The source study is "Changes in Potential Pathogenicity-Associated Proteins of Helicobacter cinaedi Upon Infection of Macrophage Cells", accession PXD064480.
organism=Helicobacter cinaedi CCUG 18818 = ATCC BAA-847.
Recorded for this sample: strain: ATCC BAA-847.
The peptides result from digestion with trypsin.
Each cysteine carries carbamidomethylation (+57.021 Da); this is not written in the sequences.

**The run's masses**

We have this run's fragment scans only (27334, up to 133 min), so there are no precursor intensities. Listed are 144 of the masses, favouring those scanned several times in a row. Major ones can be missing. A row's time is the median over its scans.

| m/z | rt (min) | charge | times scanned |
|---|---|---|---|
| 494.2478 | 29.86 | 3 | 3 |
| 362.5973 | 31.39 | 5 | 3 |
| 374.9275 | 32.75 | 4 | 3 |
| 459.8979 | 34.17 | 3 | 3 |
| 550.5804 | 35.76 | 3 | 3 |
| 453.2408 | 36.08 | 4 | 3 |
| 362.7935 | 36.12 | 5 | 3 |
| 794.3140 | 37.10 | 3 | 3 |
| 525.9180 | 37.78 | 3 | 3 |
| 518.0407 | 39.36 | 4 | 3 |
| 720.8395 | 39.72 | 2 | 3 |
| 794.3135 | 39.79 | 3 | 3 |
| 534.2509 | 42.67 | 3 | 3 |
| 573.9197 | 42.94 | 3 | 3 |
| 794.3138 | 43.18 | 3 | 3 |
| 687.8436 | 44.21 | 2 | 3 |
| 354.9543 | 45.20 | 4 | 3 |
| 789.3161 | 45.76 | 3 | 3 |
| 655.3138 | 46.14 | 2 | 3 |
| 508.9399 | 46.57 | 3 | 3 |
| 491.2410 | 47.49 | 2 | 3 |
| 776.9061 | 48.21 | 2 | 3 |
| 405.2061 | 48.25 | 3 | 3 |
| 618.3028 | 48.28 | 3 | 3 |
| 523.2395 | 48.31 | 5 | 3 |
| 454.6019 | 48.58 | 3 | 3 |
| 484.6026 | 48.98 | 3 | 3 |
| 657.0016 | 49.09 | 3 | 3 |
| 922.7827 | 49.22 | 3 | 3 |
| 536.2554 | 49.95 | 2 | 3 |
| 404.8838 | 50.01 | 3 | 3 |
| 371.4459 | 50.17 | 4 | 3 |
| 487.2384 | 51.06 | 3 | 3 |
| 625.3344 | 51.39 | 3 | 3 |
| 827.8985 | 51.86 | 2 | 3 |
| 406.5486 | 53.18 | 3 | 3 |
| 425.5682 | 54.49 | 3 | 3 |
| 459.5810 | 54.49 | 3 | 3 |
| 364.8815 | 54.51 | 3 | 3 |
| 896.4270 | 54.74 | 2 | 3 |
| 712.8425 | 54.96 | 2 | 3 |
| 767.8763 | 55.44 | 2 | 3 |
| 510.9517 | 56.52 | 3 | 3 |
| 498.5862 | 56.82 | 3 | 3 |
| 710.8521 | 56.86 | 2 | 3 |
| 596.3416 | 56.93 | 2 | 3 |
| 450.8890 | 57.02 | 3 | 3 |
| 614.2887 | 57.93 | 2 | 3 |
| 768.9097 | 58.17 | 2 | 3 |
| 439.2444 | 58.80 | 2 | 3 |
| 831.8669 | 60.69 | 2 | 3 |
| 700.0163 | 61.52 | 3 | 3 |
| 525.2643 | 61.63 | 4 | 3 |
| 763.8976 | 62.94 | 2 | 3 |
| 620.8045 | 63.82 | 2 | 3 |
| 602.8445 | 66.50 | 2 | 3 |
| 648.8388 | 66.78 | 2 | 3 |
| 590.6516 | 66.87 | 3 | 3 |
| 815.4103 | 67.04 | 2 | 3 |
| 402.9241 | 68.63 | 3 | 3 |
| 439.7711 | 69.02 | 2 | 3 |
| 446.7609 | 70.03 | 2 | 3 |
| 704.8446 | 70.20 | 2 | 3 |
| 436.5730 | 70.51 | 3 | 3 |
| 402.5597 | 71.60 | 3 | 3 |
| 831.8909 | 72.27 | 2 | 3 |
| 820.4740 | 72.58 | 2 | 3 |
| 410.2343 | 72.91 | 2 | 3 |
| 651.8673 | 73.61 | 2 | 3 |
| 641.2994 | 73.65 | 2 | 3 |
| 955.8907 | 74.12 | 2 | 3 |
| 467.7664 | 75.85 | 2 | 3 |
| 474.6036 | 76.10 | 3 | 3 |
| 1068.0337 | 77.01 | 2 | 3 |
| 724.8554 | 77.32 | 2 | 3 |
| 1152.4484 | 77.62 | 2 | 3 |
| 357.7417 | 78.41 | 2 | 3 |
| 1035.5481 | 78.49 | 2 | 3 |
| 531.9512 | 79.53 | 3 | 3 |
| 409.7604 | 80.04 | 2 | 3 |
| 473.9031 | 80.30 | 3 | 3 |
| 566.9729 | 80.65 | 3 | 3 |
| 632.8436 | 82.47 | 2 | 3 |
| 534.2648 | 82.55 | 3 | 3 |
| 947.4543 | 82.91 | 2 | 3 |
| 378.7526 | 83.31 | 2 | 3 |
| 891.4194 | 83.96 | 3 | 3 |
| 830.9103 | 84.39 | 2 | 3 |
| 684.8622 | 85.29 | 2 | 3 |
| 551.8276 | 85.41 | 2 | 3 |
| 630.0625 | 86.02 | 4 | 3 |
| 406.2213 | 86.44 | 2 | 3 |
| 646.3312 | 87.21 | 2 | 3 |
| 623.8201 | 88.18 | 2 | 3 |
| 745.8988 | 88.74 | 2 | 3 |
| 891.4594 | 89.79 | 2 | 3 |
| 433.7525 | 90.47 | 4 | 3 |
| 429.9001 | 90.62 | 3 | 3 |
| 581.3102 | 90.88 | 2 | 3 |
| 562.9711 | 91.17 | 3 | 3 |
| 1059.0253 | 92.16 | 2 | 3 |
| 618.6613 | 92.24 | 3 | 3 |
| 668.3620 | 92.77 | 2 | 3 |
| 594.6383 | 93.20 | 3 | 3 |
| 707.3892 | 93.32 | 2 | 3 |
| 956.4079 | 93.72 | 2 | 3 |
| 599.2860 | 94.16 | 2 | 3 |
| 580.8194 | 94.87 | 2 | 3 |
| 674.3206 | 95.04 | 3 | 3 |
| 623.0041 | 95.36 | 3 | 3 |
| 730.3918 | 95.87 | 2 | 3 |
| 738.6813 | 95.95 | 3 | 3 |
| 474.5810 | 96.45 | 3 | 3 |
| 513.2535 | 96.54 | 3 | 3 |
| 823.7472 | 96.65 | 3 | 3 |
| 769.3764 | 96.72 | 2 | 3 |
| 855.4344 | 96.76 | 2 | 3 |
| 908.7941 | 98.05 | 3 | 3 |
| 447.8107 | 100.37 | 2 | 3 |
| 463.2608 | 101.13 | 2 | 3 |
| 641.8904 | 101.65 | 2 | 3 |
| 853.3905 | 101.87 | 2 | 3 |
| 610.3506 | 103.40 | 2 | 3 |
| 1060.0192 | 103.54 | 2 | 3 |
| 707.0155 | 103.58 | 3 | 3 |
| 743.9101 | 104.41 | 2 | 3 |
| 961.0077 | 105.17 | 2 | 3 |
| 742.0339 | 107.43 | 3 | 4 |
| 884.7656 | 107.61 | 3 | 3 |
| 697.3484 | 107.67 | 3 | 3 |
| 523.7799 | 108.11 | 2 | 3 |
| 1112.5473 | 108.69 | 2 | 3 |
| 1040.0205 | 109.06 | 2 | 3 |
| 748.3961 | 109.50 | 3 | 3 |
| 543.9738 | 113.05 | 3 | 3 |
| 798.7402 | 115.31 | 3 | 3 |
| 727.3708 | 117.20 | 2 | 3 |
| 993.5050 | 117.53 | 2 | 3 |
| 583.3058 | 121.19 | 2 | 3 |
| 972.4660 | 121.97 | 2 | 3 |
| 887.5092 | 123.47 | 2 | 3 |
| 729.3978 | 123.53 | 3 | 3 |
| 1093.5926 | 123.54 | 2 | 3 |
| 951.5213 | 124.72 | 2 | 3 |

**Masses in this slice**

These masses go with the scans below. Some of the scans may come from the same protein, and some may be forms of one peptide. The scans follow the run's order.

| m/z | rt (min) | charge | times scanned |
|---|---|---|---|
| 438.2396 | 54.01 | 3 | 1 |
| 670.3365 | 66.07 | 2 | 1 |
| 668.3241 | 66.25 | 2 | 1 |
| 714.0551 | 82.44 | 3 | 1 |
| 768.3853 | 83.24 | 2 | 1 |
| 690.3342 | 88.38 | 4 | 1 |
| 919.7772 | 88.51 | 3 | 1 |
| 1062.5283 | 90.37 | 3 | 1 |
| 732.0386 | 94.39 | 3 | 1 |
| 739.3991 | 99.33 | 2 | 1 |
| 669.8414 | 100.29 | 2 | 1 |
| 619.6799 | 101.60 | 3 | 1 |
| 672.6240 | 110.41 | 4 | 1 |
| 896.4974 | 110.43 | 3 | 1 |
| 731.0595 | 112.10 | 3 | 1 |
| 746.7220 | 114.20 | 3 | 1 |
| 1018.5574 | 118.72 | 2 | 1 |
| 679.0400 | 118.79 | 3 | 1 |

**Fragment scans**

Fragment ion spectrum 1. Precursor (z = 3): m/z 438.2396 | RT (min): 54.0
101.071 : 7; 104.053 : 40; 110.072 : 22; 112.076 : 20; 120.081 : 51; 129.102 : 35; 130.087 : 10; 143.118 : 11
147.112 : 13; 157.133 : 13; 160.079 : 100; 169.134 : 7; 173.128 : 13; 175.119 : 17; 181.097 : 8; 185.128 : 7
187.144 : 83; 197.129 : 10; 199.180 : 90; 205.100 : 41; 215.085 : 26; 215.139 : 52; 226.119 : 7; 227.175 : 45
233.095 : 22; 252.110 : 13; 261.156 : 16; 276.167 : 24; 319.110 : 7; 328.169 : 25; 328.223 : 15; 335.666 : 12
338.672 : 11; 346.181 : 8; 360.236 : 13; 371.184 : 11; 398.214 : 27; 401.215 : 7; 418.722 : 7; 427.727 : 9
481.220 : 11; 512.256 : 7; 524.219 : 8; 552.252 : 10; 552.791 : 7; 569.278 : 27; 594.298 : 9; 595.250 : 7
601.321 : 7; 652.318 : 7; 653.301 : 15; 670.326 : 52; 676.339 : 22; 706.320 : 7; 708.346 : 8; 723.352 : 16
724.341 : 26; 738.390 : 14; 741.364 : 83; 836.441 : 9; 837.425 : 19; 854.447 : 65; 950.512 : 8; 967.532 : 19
Ions assigned: 147.112 is y1, 261.156 is y2, 398.214 is y3, 512.256 is y4, 569.278 is y5, 670.326 is y6, 335.666 is y6++, 741.364 is y7, 371.184 is y7++, 854.447 is y8, 427.727 is y8++, 967.532 is y9, 233.095 is b2, 346.181 is b3, 129.102 is y1-H2O, 130.087 is y1-NH3, 552.252 is y5-NH3, 652.318 is y6-H2O, 653.301 is y6-NH3, 723.352 is y7-H2O, 724.341 is y7-NH3, 836.441 is y8-H2O, 837.425 is y8-NH3, 418.722 is y8-H2O++, 950.512 is y9-NH3, 215.085 is b2-H2O, 328.169 is b3-H2O, 205.100 is a2, 157.133 is int. LA-CO, 185.128 is int. LA, 187.144 is int. TI-CO, 197.129 is int. TI-H2O, 199.180 is int. II-CO, 215.139 is int. TI, 227.175 is int. II, 252.110 is int. NH, 328.223 is int. TII, 104.053 is immonium M, 110.072 is immonium H
Shortlist: {"MTIILATGNHNK": "99%"}
From: dITP/XTP pyrophosphatase (HCBAA847_1040, A0AAI8QH20)

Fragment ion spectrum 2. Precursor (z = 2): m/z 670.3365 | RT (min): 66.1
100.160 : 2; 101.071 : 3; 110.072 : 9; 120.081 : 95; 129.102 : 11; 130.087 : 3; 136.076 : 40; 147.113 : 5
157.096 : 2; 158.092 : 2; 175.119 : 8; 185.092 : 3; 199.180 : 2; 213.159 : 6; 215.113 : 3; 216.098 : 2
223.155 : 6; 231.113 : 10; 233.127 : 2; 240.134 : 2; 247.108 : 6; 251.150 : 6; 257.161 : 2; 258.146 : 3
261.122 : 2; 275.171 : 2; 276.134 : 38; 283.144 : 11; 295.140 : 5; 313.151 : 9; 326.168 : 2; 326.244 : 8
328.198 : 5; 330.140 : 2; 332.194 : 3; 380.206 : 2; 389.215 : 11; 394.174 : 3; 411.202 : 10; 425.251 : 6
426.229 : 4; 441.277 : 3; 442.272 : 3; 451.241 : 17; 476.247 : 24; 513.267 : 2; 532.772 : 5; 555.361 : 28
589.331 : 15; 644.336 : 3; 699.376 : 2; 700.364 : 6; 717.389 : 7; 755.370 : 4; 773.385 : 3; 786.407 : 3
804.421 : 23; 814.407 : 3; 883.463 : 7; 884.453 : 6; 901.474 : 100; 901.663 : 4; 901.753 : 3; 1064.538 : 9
Ions assigned: 147.113 is y1, 275.171 is y2, 332.194 is y3, 389.215 is y4, 476.247 is y5, 589.331 is y6, 717.389 is y7, 804.421 is y8, 901.474 is y9, 451.241 is y9++, 1064.538 is y10, 532.772 is y10++, 276.134 is b3, 129.102 is y1-H2O, 130.087 is y1-NH3, 257.161 is y2-H2O, 258.146 is y2-NH3, 699.376 is y7-H2O, 700.364 is y7-NH3, 786.407 is y8-H2O, 883.463 is y9-H2O, 884.453 is y9-NH3, 101.071 is a2, 157.096 is int. PS-CO, 185.092 is int. PS, 216.098 is int. SQ, 233.127 is int. YP-CO, 261.122 is int. YP, 295.140 is int. PSQ-H2O, 313.151 is int. PSQ, 330.140 is int. SGGQ, 513.267 is int. PSQLS, 120.081 is immonium F, 136.076 is immonium Y
Shortlist: {"AGFYPSQLSGGQK": "99%"}
From: Cell division ATP-binding protein FtsE (metN, A0AAI8QI11)

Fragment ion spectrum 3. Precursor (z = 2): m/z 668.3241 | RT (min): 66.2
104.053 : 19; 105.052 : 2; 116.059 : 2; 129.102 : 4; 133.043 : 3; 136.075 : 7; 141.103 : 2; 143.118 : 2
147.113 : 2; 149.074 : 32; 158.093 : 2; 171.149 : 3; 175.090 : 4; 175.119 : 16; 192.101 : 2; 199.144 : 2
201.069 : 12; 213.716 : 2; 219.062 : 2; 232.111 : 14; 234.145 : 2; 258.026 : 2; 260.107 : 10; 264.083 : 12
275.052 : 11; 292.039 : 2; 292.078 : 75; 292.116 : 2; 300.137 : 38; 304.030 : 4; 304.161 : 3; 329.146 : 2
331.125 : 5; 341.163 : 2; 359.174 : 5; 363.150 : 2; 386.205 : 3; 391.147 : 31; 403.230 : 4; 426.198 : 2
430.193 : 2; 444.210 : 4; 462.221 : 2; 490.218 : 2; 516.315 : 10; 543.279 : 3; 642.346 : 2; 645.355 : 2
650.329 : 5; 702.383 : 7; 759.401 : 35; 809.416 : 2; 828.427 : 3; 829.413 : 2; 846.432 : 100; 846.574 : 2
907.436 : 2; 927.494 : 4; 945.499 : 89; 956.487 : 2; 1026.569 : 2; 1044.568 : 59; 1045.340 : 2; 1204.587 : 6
Ions assigned: 175.119 is y1, 304.161 is y2, 403.230 is y3, 516.315 is y4, 645.355 is y5, 702.383 is y6, 759.401 is y7, 846.432 is y8, 945.499 is y9, 1044.568 is y10, 292.078 is b2, 391.147 is b3, 490.218 is b4, 158.093 is y1-NH3, 386.205 is y3-NH3, 828.427 is y8-H2O, 927.494 is y9-H2O, 264.083 is a2, 363.150 is a3, 462.221 is a4, 171.149 is int. VV-CO, 199.144 is int. VV, 232.111 is int. CV-CO, 260.107 is int. CV, 331.125 is int. SGGE, 359.174 is int. CVV, 104.053 is immonium M, 133.043 is immonium C(cam)
Shortlist: {"MCVVSGGEIVER": "99%"}
From: Cell division ATP-binding protein FtsE (metN, A0AAI8QI11)

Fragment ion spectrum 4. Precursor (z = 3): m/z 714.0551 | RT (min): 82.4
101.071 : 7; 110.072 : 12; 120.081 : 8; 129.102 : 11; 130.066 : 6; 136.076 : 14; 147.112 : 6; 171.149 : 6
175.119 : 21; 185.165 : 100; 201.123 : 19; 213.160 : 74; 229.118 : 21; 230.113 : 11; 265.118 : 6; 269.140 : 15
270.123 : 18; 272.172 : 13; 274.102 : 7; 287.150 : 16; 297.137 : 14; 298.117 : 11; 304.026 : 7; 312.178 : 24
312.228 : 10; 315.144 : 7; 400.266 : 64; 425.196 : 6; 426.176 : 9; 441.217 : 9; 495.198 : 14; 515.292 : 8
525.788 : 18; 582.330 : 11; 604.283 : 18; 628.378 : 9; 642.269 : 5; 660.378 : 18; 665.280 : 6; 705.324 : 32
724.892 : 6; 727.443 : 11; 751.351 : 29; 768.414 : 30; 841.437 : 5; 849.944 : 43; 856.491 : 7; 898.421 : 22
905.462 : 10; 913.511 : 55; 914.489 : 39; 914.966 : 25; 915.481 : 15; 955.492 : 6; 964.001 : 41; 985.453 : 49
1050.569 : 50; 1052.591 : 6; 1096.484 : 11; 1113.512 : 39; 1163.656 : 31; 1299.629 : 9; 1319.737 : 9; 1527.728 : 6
Ions assigned: 175.119 is y1, 272.172 is y2, 400.266 is y3, 515.292 is y4, 628.378 is y5, 727.443 is y6, 856.491 is y7, 913.511 is y8, 1050.569 is y9, 525.788 is y9++, 1163.656 is y10, 582.330 is y10++, 1319.737 is y12, 660.378 is y12++, 724.892 is y13++, 768.414 is y14++, 849.944 is y15++, 964.001 is y17++, 213.160 is b2, 312.228 is b3, 841.437 is y15-NH3++, 905.462 is y16-H2O++, 955.492 is y17-NH3++, 185.165 is a2, 201.123 is int. VE-CO, 229.118 is int. VE, 274.102 is int. SEG, 110.072 is immonium H, 136.076 is immonium Y
Shortlist: {"LVVEYSEGVLHGEVIDKPR isolated at M+1": "99%"}
From: dITP/XTP pyrophosphatase (HCBAA847_1040, A0AAI8QH20)

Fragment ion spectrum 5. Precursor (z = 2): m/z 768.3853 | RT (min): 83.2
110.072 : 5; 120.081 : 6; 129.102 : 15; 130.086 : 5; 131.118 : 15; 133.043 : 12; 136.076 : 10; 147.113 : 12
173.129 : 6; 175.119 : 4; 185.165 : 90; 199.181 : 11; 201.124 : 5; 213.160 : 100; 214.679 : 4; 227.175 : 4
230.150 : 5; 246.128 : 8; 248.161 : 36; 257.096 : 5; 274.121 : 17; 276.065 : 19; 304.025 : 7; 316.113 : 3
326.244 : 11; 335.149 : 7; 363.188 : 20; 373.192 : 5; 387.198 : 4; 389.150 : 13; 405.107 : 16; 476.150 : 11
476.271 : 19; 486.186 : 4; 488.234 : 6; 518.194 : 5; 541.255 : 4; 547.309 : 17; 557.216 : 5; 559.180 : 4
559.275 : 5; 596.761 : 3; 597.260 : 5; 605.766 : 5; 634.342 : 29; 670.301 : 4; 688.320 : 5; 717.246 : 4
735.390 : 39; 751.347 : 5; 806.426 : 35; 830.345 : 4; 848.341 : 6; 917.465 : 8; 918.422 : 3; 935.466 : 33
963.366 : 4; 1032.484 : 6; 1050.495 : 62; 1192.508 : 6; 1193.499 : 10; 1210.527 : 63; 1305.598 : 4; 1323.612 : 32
Ions assigned: 147.113 is y1, 248.161 is y2, 363.188 is y3, 476.271 is y4, 547.309 is y5, 634.342 is y6, 735.390 is y7, 806.426 is y8, 935.466 is y9, 1050.495 is y10, 1210.527 is y11, 605.766 is y11++, 1323.612 is y12, 213.160 is b2, 326.244 is b3, 129.102 is y1-H2O, 130.086 is y1-NH3, 230.150 is y2-H2O, 917.465 is y9-H2O, 1032.484 is y10-H2O, 1192.508 is y11-H2O, 1193.499 is y11-NH3, 596.761 is y11-H2O++, 597.260 is y11-NH3++, 1305.598 is y12-H2O, 185.165 is a2, 199.181 is int. LL-CO, 227.175 is int. LL, 246.128 is int. LC-CO, 274.121 is int. LC, 276.065 is int. CD, 316.113 is int. DEA, 389.150 is int. LCD, 405.107 is int. CDE, 518.194 is int. LCDE, 133.043 is immonium C(cam)
Shortlist: {"VLLCDEATSALDTK": "99%"}
From: Cell division ATP-binding protein FtsE (metN, A0AAI8QI11)

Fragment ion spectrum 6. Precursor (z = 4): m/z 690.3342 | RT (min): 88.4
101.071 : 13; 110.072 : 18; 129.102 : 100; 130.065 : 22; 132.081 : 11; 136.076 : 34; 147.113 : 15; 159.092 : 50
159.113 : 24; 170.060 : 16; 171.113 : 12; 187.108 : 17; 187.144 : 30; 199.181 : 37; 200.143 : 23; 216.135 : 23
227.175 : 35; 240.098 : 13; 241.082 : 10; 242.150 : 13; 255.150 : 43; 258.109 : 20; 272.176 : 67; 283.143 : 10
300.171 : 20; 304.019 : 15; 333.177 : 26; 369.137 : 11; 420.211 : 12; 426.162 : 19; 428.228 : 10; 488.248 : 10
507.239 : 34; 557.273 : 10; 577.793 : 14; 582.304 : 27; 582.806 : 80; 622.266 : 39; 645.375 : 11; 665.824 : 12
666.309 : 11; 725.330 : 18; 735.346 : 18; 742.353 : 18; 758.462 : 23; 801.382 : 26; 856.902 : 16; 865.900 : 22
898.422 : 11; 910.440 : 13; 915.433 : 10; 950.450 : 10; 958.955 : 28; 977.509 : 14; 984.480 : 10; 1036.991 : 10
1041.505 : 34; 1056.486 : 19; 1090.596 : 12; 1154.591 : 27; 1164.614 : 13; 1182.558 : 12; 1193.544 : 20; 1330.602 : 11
Ions assigned: 333.177 is y3, 420.211 is y4, 507.239 is y5, 622.266 is y6, 735.346 is y7, 898.422 is y8, 1056.486 is y10, 1193.544 is y11, 1330.602 is y12, 801.382 is y15++, 865.900 is y16++, 915.433 is y17++, 958.955 is y18++, 1036.991 is y20++, 300.171 is b2, 428.228 is b3, 557.273 is b4, 742.353 is b6, 856.902 is y16-H2O++, 950.450 is y18-NH3++, 725.330 is b6-NH3, 910.440 is b8-H2O, 272.176 is a2, 159.113 is int. VS-CO, 187.108 is int. VS, 216.135 is int. SK, 240.098 is int. QE-H2O, 242.150 is int. LQ, 258.109 is int. QE, 101.071 is immonium Q, 110.072 is immonium H, 136.076 is immonium Y, 159.092 is immonium W
Shortlist: {"WLQEQGVSVESLAHHSAYIDSSKGE isolated at M+1": "99%"}
From: Cell division ATP-binding protein FtsE (metN, A0AAI8QI11)

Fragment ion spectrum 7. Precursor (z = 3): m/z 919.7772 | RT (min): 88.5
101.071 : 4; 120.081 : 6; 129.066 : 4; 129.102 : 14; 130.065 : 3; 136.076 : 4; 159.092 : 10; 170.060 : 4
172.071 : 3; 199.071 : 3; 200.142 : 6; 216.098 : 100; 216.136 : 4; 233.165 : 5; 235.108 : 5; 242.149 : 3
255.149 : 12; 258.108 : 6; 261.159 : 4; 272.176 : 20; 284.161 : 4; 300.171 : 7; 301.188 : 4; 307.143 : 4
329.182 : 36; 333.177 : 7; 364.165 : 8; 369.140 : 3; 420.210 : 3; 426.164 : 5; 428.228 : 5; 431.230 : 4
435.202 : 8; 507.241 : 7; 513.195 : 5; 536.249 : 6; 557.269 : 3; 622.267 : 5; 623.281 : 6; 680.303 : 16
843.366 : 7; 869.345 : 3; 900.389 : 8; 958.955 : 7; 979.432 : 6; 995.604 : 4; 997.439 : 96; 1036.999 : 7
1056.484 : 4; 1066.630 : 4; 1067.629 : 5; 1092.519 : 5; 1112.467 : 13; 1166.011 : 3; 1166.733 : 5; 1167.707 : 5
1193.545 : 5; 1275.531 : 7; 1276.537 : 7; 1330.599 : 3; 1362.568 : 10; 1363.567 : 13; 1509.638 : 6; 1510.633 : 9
Ions assigned: 333.177 is y3, 420.210 is y4, 507.241 is y5, 622.267 is y6, 1056.484 is y10, 1193.545 is y11, 1330.599 is y12, 958.955 is y18++, 1036.999 is y20++, 300.171 is b2, 428.228 is b3, 557.269 is b4, 1092.519 is y21-NH3++, 272.176 is a2, 101.071 is immonium Q, 136.076 is immonium Y, 159.092 is immonium W
Shortlist: {"WLQEQGVSVESLAHHSAYIDSSKGE": "99%"}
From: Cell division ATP-binding protein FtsE (metN, A0AAI8QI11)
Likely also present: TNIFSYDPGYGSTAGCK, 2+, precursor 919.41. Ions: 216.098 is b2, 307.143 is y2, 329.182 is b3, 364.165 is y3, 435.202 is y4, 536.249 is y5, 623.281 is y6, 680.303 is y7, 843.366 is y8, 900.389 is y9, 997.439 is y10, 1112.467 is y11, 1275.531 is y12, 1362.568 is y13, 1509.638 is y14

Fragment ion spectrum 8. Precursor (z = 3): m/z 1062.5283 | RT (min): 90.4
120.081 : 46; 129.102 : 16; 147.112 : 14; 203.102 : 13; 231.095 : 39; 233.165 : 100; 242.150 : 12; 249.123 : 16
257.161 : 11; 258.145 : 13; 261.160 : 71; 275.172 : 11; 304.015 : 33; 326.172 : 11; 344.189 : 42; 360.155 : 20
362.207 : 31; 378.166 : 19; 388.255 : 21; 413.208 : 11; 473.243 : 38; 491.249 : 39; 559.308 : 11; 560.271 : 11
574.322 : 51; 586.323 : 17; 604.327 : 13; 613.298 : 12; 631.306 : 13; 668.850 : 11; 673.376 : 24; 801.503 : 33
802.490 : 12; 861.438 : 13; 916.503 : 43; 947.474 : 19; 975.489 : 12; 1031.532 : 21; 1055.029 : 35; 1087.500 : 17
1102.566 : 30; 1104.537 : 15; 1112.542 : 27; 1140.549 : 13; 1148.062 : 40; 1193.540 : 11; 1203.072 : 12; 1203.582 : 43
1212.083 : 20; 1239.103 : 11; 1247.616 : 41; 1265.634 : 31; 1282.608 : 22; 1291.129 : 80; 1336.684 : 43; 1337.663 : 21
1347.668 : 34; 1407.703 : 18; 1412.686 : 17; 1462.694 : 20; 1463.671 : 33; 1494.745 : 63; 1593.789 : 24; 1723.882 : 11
Ions assigned: no ion series assigned
Shortlist: none found

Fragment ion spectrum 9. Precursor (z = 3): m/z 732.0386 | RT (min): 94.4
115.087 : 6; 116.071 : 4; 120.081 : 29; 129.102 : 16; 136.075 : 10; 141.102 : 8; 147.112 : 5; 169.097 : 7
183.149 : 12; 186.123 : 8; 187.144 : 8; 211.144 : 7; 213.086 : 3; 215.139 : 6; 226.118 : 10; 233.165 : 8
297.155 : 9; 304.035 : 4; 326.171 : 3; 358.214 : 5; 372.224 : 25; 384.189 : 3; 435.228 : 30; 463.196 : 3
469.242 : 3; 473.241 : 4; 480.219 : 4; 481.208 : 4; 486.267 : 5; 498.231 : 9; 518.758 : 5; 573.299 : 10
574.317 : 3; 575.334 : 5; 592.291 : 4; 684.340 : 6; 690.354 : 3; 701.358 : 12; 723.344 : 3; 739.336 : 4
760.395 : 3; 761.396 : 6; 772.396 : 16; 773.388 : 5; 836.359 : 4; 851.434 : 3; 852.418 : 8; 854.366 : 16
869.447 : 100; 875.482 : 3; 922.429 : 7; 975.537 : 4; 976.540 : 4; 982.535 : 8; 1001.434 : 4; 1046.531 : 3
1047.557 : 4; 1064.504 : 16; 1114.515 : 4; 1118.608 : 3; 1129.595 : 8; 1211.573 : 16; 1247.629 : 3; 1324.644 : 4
Ions assigned: 147.112 is y1, 372.224 is y3, 486.267 is y4, 573.299 is y5, 701.358 is y6, 772.396 is y7, 869.447 is y8, 435.228 is y8++, 982.535 is y9, 1129.595 is y10, 186.123 is b2, 739.336 is b7, 854.366 is b8, 1064.504 is b10, 1211.573 is b11, 129.102 is y1-H2O, 469.242 is y4-NH3, 851.434 is y8-H2O, 852.418 is y8-NH3, 169.097 is b2-NH3, 297.155 is b3-H2O, 836.359 is b8-H2O, 183.149 is int. PI-CO, 211.144 is int. PI, 213.086 is int. DP, 226.118 is int. PQ, 326.171 is int. DPI, 358.214 is int. PIF, 384.189 is int. PAQS, 473.241 is int. DPIF, 498.231 is int. PAQSN, 120.081 is immonium F, 136.075 is immonium Y
Shortlist: {"GKEGFGYDPIFIPAQSNPQK isolated at M+1": "99%"}
From: dITP/XTP pyrophosphatase (HCBAA847_1040, A0AAI8QH20)

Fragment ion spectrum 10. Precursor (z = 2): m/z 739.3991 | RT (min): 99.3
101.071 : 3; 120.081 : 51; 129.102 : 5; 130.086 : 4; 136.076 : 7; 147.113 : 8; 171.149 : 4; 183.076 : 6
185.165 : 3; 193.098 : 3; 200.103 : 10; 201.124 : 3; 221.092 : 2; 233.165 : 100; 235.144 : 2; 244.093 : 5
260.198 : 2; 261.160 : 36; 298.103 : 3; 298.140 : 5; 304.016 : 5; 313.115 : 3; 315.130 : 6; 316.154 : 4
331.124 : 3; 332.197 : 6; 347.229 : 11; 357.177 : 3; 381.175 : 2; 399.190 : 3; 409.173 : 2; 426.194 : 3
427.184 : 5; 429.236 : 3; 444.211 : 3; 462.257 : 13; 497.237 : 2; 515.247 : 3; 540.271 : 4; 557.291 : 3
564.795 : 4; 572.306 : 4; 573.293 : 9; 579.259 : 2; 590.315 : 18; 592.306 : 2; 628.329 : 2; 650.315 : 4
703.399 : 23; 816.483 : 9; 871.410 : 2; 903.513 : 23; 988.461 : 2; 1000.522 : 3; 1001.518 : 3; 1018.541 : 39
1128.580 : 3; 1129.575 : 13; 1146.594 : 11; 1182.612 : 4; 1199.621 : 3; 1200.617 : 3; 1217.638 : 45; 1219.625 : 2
Ions assigned: 147.113 is y1, 260.198 is y2, 347.229 is y3, 462.257 is y4, 590.315 is y5, 703.399 is y6, 816.483 is y7, 903.513 is y8, 1018.541 is y9, 1146.594 is y10, 1217.638 is y11, 261.160 is b2, 332.197 is b3, 129.102 is y1-H2O, 130.086 is y1-NH3, 572.306 is y5-H2O, 573.293 is y5-NH3, 1000.522 is y9-H2O, 1001.518 is y9-NH3, 1128.580 is y10-H2O, 1129.575 is y10-NH3, 564.795 is y10-H2O++, 1199.621 is y11-H2O, 1200.617 is y11-NH3, 233.165 is a2, 200.103 is int. AQ, 201.124 is int. SL, 244.093 is int. QD, 313.115 is int. QDS-H2O, 315.130 is int. AQD, 331.124 is int. QDS, 357.177 is int. LQD, 429.236 is int. DSLL, 444.211 is int. QDSL, 101.071 is immonium Q, 120.081 is immonium F
Shortlist: {"FIAQDSLLQDSLK": "99%"}
From: Cell division ATP-binding protein FtsE (metN, A0AAI8QI11)

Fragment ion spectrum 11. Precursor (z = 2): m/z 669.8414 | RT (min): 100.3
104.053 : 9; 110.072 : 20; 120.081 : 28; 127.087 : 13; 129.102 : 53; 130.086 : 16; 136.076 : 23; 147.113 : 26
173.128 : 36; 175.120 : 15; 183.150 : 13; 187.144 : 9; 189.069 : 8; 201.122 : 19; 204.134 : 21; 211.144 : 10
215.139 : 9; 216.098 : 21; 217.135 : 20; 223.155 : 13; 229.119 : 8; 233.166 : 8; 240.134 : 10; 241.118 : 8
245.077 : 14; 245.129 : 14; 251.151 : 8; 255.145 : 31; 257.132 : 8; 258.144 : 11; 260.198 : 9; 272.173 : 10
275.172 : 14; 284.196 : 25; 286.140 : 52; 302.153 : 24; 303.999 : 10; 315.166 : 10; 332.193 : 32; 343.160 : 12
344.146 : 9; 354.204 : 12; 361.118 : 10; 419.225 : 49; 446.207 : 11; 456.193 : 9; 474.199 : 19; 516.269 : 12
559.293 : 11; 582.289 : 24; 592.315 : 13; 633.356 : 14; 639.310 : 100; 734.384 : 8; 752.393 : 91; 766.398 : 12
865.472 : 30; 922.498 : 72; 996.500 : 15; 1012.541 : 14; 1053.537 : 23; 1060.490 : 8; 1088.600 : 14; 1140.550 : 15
Ions assigned: 147.113 is y1, 204.134 is y2, 275.172 is y3, 332.193 is y4, 419.225 is y5, 582.289 is y6, 639.310 is y7, 752.393 is y8, 865.472 is y9, 922.498 is y10, 1053.537 is y11, 286.140 is b3, 474.199 is b5, 129.102 is y1-H2O, 130.086 is y1-NH3, 315.166 is y4-NH3, 734.384 is y8-H2O, 456.193 is b5-H2O, 258.144 is a3, 446.207 is a5, 189.069 is int. MG, 201.122 is int. DI-CO, 216.098 is int. SGA, 229.119 is int. DI, 284.196 is int. GII, 302.153 is int. IMG, 104.053 is immonium M, 136.076 is immonium Y
Shortlist: {"GDIMGIIGYSGAGK": "99%"}
From: Cell division ATP-binding protein FtsE (metN, A0AAI8QI11)

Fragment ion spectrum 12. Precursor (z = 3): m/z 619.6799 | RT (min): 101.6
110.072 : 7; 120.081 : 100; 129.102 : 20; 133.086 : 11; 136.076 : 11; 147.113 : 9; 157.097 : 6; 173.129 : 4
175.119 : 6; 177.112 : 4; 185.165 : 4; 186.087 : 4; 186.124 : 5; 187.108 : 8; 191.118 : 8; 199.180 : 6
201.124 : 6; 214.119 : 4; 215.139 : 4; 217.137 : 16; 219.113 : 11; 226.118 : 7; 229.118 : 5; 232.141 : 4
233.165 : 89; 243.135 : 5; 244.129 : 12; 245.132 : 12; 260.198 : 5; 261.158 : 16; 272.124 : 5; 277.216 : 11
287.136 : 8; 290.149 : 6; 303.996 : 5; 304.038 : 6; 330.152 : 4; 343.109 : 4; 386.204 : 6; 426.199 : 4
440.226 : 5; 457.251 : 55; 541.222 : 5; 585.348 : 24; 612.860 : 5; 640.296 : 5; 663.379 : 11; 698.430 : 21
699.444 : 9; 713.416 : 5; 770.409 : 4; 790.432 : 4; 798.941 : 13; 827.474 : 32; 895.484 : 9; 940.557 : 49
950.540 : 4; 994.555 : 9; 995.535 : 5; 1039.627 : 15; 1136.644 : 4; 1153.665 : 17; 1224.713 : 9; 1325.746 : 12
Ions assigned: no ion series assigned
Shortlist: unidentified

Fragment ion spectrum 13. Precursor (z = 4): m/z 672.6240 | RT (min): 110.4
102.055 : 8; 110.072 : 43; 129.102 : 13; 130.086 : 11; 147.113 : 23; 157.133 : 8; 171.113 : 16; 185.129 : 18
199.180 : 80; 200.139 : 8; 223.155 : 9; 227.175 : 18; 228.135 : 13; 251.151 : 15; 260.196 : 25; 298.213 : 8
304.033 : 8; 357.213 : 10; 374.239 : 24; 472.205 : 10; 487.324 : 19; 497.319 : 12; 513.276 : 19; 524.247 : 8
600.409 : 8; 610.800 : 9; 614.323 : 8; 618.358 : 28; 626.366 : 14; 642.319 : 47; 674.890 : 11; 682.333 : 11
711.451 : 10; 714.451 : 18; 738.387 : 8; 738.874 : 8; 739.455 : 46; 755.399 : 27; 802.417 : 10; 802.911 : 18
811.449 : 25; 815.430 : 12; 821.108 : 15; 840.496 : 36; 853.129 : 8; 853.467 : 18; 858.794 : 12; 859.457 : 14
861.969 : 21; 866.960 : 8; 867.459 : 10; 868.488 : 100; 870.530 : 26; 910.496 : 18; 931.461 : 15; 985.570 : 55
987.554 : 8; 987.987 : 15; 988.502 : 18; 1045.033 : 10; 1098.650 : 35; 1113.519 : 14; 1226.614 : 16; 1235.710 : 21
Ions assigned: 147.113 is y1, 260.196 is y2, 374.239 is y3, 487.324 is y4, 600.409 is y5, 714.451 is y6, 985.570 is y9, 1098.650 is y10, 1235.710 is y11, 618.358 is y11++, 811.449 is y15++, 861.969 is y16++, 910.496 is y17++, 821.108 is y22+++, 858.794 is y23+++, 227.175 is b2, 497.319 is b4, 868.488 is b7, 129.102 is y1-H2O, 130.086 is y1-NH3, 357.213 is y3-NH3, 853.467 is y16-NH3++, 199.180 is a2, 840.496 is a7, 200.139 is int. IN-CO, 223.155 is int. IH-CO, 228.135 is int. IN, 251.151 is int. IH, 472.205 is int. PTSGE, 513.276 is int. NRLE, 102.055 is immonium E, 110.072 is immonium H
Shortlist: {"IINRLEEPTSGEIHIDGVNLLNLK": "99%"}
From: Cell division ATP-binding protein FtsE (metN, A0AAI8QI11)

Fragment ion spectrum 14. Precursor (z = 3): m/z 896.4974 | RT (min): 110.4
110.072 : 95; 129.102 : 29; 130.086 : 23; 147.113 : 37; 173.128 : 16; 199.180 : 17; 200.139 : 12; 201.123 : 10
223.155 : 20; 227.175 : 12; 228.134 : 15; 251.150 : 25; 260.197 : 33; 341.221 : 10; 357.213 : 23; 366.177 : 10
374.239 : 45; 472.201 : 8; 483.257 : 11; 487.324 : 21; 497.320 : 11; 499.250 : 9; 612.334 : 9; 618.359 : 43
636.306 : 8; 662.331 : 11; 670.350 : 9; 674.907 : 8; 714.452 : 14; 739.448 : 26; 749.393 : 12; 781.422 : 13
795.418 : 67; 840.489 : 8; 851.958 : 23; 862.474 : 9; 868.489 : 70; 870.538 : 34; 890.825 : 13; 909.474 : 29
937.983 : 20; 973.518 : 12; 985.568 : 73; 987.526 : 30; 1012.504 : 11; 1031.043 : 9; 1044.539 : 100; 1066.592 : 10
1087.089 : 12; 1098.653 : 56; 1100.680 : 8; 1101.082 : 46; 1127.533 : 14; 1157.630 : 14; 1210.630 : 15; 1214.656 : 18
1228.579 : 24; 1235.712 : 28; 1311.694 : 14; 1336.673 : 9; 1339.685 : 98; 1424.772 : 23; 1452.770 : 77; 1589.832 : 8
The same neutral mass as scan 13, in a different charge state and at about the same time. Recurring here: that scan's y2, y3, y4, y6, y9, y10, y11 and y11++.
Ions assigned: 147.113 is y1, 260.197 is y2, 374.239 is y3, 487.324 is y4, 714.452 is y6, 870.538 is y8, 985.568 is y9, 1098.653 is y10, 1235.712 is y11, 618.359 is y11++, 674.907 is y12++, 227.175 is b2, 341.221 is b3, 497.320 is b4, 739.448 is b6, 868.489 is b7, 1066.592 is b9, 1339.685 is b12, 670.350 is b12++, 1452.770 is b13, 1589.832 is b14, 795.418 is b14++, 851.958 is b15++, 909.474 is b16++, 937.983 is b17++, 987.526 is b18++, 1044.539 is b19++, 1101.082 is b20++, 1157.630 is b21++, 1214.656 is b22++, 129.102 is y1-H2O, 130.086 is y1-NH3, 357.213 is y3-NH3, 1087.089 is y20-H2O++, 199.180 is a2, 840.489 is a7, 1311.694 is a12, 1424.772 is a13, 890.825 is precursor-NH3+++, 200.139 is int. IN-CO, 223.155 is int. IH-CO, 228.134 is int. IN, 251.150 is int. IH, 366.177 is int. HID, 472.201 is int. PTSGE, 110.072 is immonium H
Shortlist: {"IINRLEEPTSGEIHIDGVNLLNLK": "99%"}
From: Cell division ATP-binding protein FtsE (metN, A0AAI8QI11)

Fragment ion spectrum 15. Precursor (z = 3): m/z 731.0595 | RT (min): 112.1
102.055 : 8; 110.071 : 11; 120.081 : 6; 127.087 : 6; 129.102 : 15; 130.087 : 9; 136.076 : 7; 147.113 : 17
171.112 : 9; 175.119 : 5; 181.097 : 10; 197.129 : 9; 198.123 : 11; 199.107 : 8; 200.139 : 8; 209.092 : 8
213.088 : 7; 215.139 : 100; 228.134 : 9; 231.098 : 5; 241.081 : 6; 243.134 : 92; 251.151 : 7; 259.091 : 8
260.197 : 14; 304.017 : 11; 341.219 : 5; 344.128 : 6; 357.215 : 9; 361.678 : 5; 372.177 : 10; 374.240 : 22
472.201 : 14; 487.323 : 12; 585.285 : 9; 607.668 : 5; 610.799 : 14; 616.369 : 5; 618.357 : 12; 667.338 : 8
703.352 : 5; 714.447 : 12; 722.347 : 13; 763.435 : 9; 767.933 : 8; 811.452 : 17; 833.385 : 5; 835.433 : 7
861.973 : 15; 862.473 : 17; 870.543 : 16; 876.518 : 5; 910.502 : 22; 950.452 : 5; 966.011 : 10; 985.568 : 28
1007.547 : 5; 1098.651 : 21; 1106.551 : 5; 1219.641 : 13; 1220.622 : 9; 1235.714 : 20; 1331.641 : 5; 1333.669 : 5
Relative to scan 13, the neutral mass is about 496.31 Da lighter. The peaks in common include that scan's y6, y9, y10, y11, y11++, y15++, y16++ and y17++. Shifted by that mass: that scan's b7 to 372.177 (b3 here).
Ions assigned: 147.113 is y1, 260.197 is y2, 374.240 is y3, 487.323 is y4, 714.447 is y6, 870.543 is y8, 985.568 is y9, 1098.651 is y10, 1235.714 is y11, 618.357 is y11++, 767.933 is y14++, 811.452 is y15++, 861.973 is y16++, 910.502 is y17++, 243.134 is b2, 372.177 is b3, 129.102 is y1-H2O, 130.087 is y1-NH3, 357.215 is y3-NH3, 966.011 is y18-H2O++, 215.139 is a2, 171.112 is int. PT-CO, 181.097 is int. PT-H2O, 199.107 is int. PT, 200.139 is int. NL-CO, 228.134 is int. NL, 231.098 is int. EE-CO, 241.081 is int. EE-H2O, 251.151 is int. IH, 259.091 is int. EE, 341.219 is int. NLL, 472.201 is int. PTSGE, 585.285 is int. PTSGEI, 102.055 is immonium E, 110.071 is immonium H, 862.473 is y16++ isotope
Shortlist: {"LEEPTSGEIHIDGVNLLNLK": "99%"}
From: Cell division ATP-binding protein FtsE (metN, A0AAI8QI11)

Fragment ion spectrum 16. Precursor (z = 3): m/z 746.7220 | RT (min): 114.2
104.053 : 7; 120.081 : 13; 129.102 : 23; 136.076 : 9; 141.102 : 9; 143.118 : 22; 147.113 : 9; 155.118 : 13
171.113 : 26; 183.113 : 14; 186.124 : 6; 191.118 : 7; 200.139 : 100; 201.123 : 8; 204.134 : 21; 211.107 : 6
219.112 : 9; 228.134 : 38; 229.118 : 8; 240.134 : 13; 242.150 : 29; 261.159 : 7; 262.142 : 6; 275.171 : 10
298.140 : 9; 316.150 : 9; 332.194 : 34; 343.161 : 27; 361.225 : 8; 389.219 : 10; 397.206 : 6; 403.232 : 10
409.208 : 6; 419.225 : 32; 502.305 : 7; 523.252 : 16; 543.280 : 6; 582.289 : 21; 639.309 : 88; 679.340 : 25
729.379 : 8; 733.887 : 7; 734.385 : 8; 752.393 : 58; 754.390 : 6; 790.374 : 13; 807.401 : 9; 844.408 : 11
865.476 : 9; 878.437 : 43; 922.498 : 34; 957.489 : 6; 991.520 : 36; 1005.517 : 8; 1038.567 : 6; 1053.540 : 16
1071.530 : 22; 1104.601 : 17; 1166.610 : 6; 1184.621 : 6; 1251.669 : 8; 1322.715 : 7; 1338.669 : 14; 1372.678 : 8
Ions assigned: 147.113 is y1, 204.134 is y2, 275.171 is y3, 332.194 is y4, 419.225 is y5, 582.289 is y6, 639.309 is y7, 752.393 is y8, 865.476 is y9, 922.498 is y10, 1053.540 is y11, 1338.669 is y14, 733.887 is y15++, 1005.517 is y20++, 228.134 is b2, 343.161 is b3, 543.280 is b5, 1071.530 is b10, 1184.621 is b11, 1372.678 is b13, 129.102 is y1-H2O, 186.124 is y2-H2O, 734.385 is y8-H2O, 211.107 is b2-NH3, 200.139 is a2, 143.118 is int. GI-CO, 171.113 is int. GI, 183.113 is int. LS-H2O, 201.123 is int. LS, 229.118 is int. ID, 298.140 is int. DLS-H2O, 316.150 is int. DLS, 104.053 is immonium M, 136.076 is immonium Y
Shortlist: {"NIDLSVEKGDIMGIIGYSGAGK isolated at M+1": "99%"}
From: Cell division ATP-binding protein FtsE (metN, A0AAI8QI11)

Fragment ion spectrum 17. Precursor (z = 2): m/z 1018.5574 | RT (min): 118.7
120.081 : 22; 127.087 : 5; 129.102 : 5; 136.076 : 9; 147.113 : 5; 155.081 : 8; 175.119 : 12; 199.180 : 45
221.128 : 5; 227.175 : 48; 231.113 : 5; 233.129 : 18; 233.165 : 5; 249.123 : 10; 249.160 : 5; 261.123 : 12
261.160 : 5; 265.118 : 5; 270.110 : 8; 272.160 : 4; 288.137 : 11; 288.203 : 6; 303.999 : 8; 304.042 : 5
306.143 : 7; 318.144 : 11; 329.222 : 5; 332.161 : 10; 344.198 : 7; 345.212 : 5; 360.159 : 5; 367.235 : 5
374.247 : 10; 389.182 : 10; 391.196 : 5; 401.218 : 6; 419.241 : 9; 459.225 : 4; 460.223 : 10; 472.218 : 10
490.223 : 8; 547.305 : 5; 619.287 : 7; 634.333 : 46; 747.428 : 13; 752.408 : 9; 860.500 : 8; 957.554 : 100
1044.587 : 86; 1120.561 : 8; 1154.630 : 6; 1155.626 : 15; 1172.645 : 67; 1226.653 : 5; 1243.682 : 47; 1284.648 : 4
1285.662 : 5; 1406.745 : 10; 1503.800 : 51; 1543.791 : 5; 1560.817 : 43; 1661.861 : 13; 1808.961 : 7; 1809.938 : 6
Ions assigned: 175.119 is y1, 288.203 is y2, 419.241 is y3, 547.305 is y4, 634.333 is y5, 860.500 is y7, 957.554 is y8, 1044.587 is y9, 1172.645 is y10, 1243.682 is y11, 1406.745 is y12, 1503.800 is y13, 752.408 is y13++, 1560.817 is y14, 1661.861 is y15, 227.175 is b2, 374.247 is b3, 1154.630 is y10-H2O, 1155.626 is y10-NH3, 1226.653 is y11-NH3, 1543.791 is y14-NH3, 199.180 is a2, 127.087 is int. GP-CO, 155.081 is int. GP, 221.128 is int. FT-CO, 231.113 is int. FT-H2O, 233.129 is int. PY-CO, 233.165 is int. IF-CO, 249.123 is int. FT, 261.123 is int. PY, 261.160 is int. IF, 306.143 is int. FTG, 318.144 is int. GPY, 332.161 is int. PYA, 389.182 is int. GPYA, 460.223 is int. ISQM, 120.081 is immonium F, 136.076 is immonium Y
Shortlist: {"IIFTGPYAQSPLISQMIR isolated at M+1": "99%"}
From: Cell division ATP-binding protein FtsE (metN, A0AAI8QI11)

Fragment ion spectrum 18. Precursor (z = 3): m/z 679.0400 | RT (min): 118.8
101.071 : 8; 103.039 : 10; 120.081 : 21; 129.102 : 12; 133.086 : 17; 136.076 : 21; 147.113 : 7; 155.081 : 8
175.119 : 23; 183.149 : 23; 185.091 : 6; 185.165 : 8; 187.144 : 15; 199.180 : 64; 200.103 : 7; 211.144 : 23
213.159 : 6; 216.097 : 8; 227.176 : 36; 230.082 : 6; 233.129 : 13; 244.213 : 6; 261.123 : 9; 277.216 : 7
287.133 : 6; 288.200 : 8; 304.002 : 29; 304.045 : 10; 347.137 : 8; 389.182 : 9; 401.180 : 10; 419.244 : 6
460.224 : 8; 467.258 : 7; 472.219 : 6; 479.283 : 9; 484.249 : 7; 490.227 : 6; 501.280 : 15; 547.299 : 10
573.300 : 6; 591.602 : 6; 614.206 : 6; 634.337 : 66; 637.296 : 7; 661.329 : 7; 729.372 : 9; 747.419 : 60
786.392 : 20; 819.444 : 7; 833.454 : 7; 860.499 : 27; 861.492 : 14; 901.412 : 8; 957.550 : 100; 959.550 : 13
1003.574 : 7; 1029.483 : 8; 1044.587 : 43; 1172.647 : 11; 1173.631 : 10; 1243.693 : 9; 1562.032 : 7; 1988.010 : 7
Ions assigned: 175.119 is y1, 288.200 is y2, 419.244 is y3, 547.299 is y4, 634.337 is y5, 747.419 is y6, 860.499 is y7, 957.550 is y8, 479.283 is y8++, 1044.587 is y9, 1172.647 is y10, 1243.693 is y11, 227.176 is b2, 199.180 is a2, 155.081 is int. GP, 183.149 is int. PL-CO, 185.091 is int. SP, 200.103 is int. AQ, 211.144 is int. PL, 216.097 is int. QS, 233.129 is int. PY-CO, 261.123 is int. PY, 287.133 is int. AQS, 347.137 is int. SQM, 389.182 is int. GPYA, 460.224 is int. ISQM, 101.071 is immonium Q, 120.081 is immonium F, 136.076 is immonium Y
Shortlist: {"IIFTGPYAQSPLISQMIR": "99%"}
From: Cell division ATP-binding protein FtsE (metN, A0AAI8QI11)

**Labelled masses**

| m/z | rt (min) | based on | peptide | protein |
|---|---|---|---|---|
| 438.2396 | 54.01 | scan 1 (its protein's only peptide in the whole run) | MTIILATGNHNK | dITP/XTP pyrophosphatase (A0AAI8QH20) (rests on one peptide) |
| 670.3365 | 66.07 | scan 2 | AGFYPSQLSGGQK | metN |
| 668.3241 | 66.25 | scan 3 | MCVVSGGEIVER | metN |
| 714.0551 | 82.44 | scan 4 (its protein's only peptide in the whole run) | LVVEYSEGVLHGEVIDKPR isolated at M+1 | dITP/XTP pyrophosphatase (A0AAI8QH20) (rests on one peptide) |
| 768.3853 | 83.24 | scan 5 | VLLCDEATSALDTK | metN |
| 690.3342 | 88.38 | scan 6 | WLQEQGVSVESLAHHSAYIDSSKGE isolated at M+1 | metN |
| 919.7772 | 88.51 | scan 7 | WLQEQGVSVESLAHHSAYIDSSKGE | metN |
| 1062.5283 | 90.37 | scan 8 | unassigned | - |
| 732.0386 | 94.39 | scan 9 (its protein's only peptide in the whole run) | GKEGFGYDPIFIPAQSNPQK isolated at M+1 | dITP/XTP pyrophosphatase (A0AAI8QH20) (rests on one peptide) |
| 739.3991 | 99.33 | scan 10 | FIAQDSLLQDSLK | metN |
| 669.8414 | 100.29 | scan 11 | GDIMGIIGYSGAGK | metN |
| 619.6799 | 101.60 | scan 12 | unassigned | - |
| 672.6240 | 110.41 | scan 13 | IINRLEEPTSGEIHIDGVNLLNLK | metN |
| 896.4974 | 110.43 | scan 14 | IINRLEEPTSGEIHIDGVNLLNLK | metN |
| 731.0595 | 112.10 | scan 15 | LEEPTSGEIHIDGVNLLNLK | metN |
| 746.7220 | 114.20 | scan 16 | NIDLSVEKGDIMGIIGYSGAGK isolated at M+1 | metN |
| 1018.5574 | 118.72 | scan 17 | IIFTGPYAQSPLISQMIR isolated at M+1 | metN |
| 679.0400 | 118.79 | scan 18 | IIFTGPYAQSPLISQMIR | metN |

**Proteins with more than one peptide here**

- Scans 1, 4 and 9: 3 peptides of dITP/XTP pyrophosphatase (HCBAA847_1040, A0AAI8QH20). These scans cover residues 1-12 and 194-232 of its 263 residues.
- Scans 2, 3, 5, 6, 7, 10, 11, 13, 14, 15, 16, 17 and 18: 10 peptides of Cell division ATP-binding protein FtsE (metN, A0AAI8QI11). These scans cover residues 20-41, 47-70, 131-143, 158-171, 208-219, 261-278 and 306-343 of its 343 residues.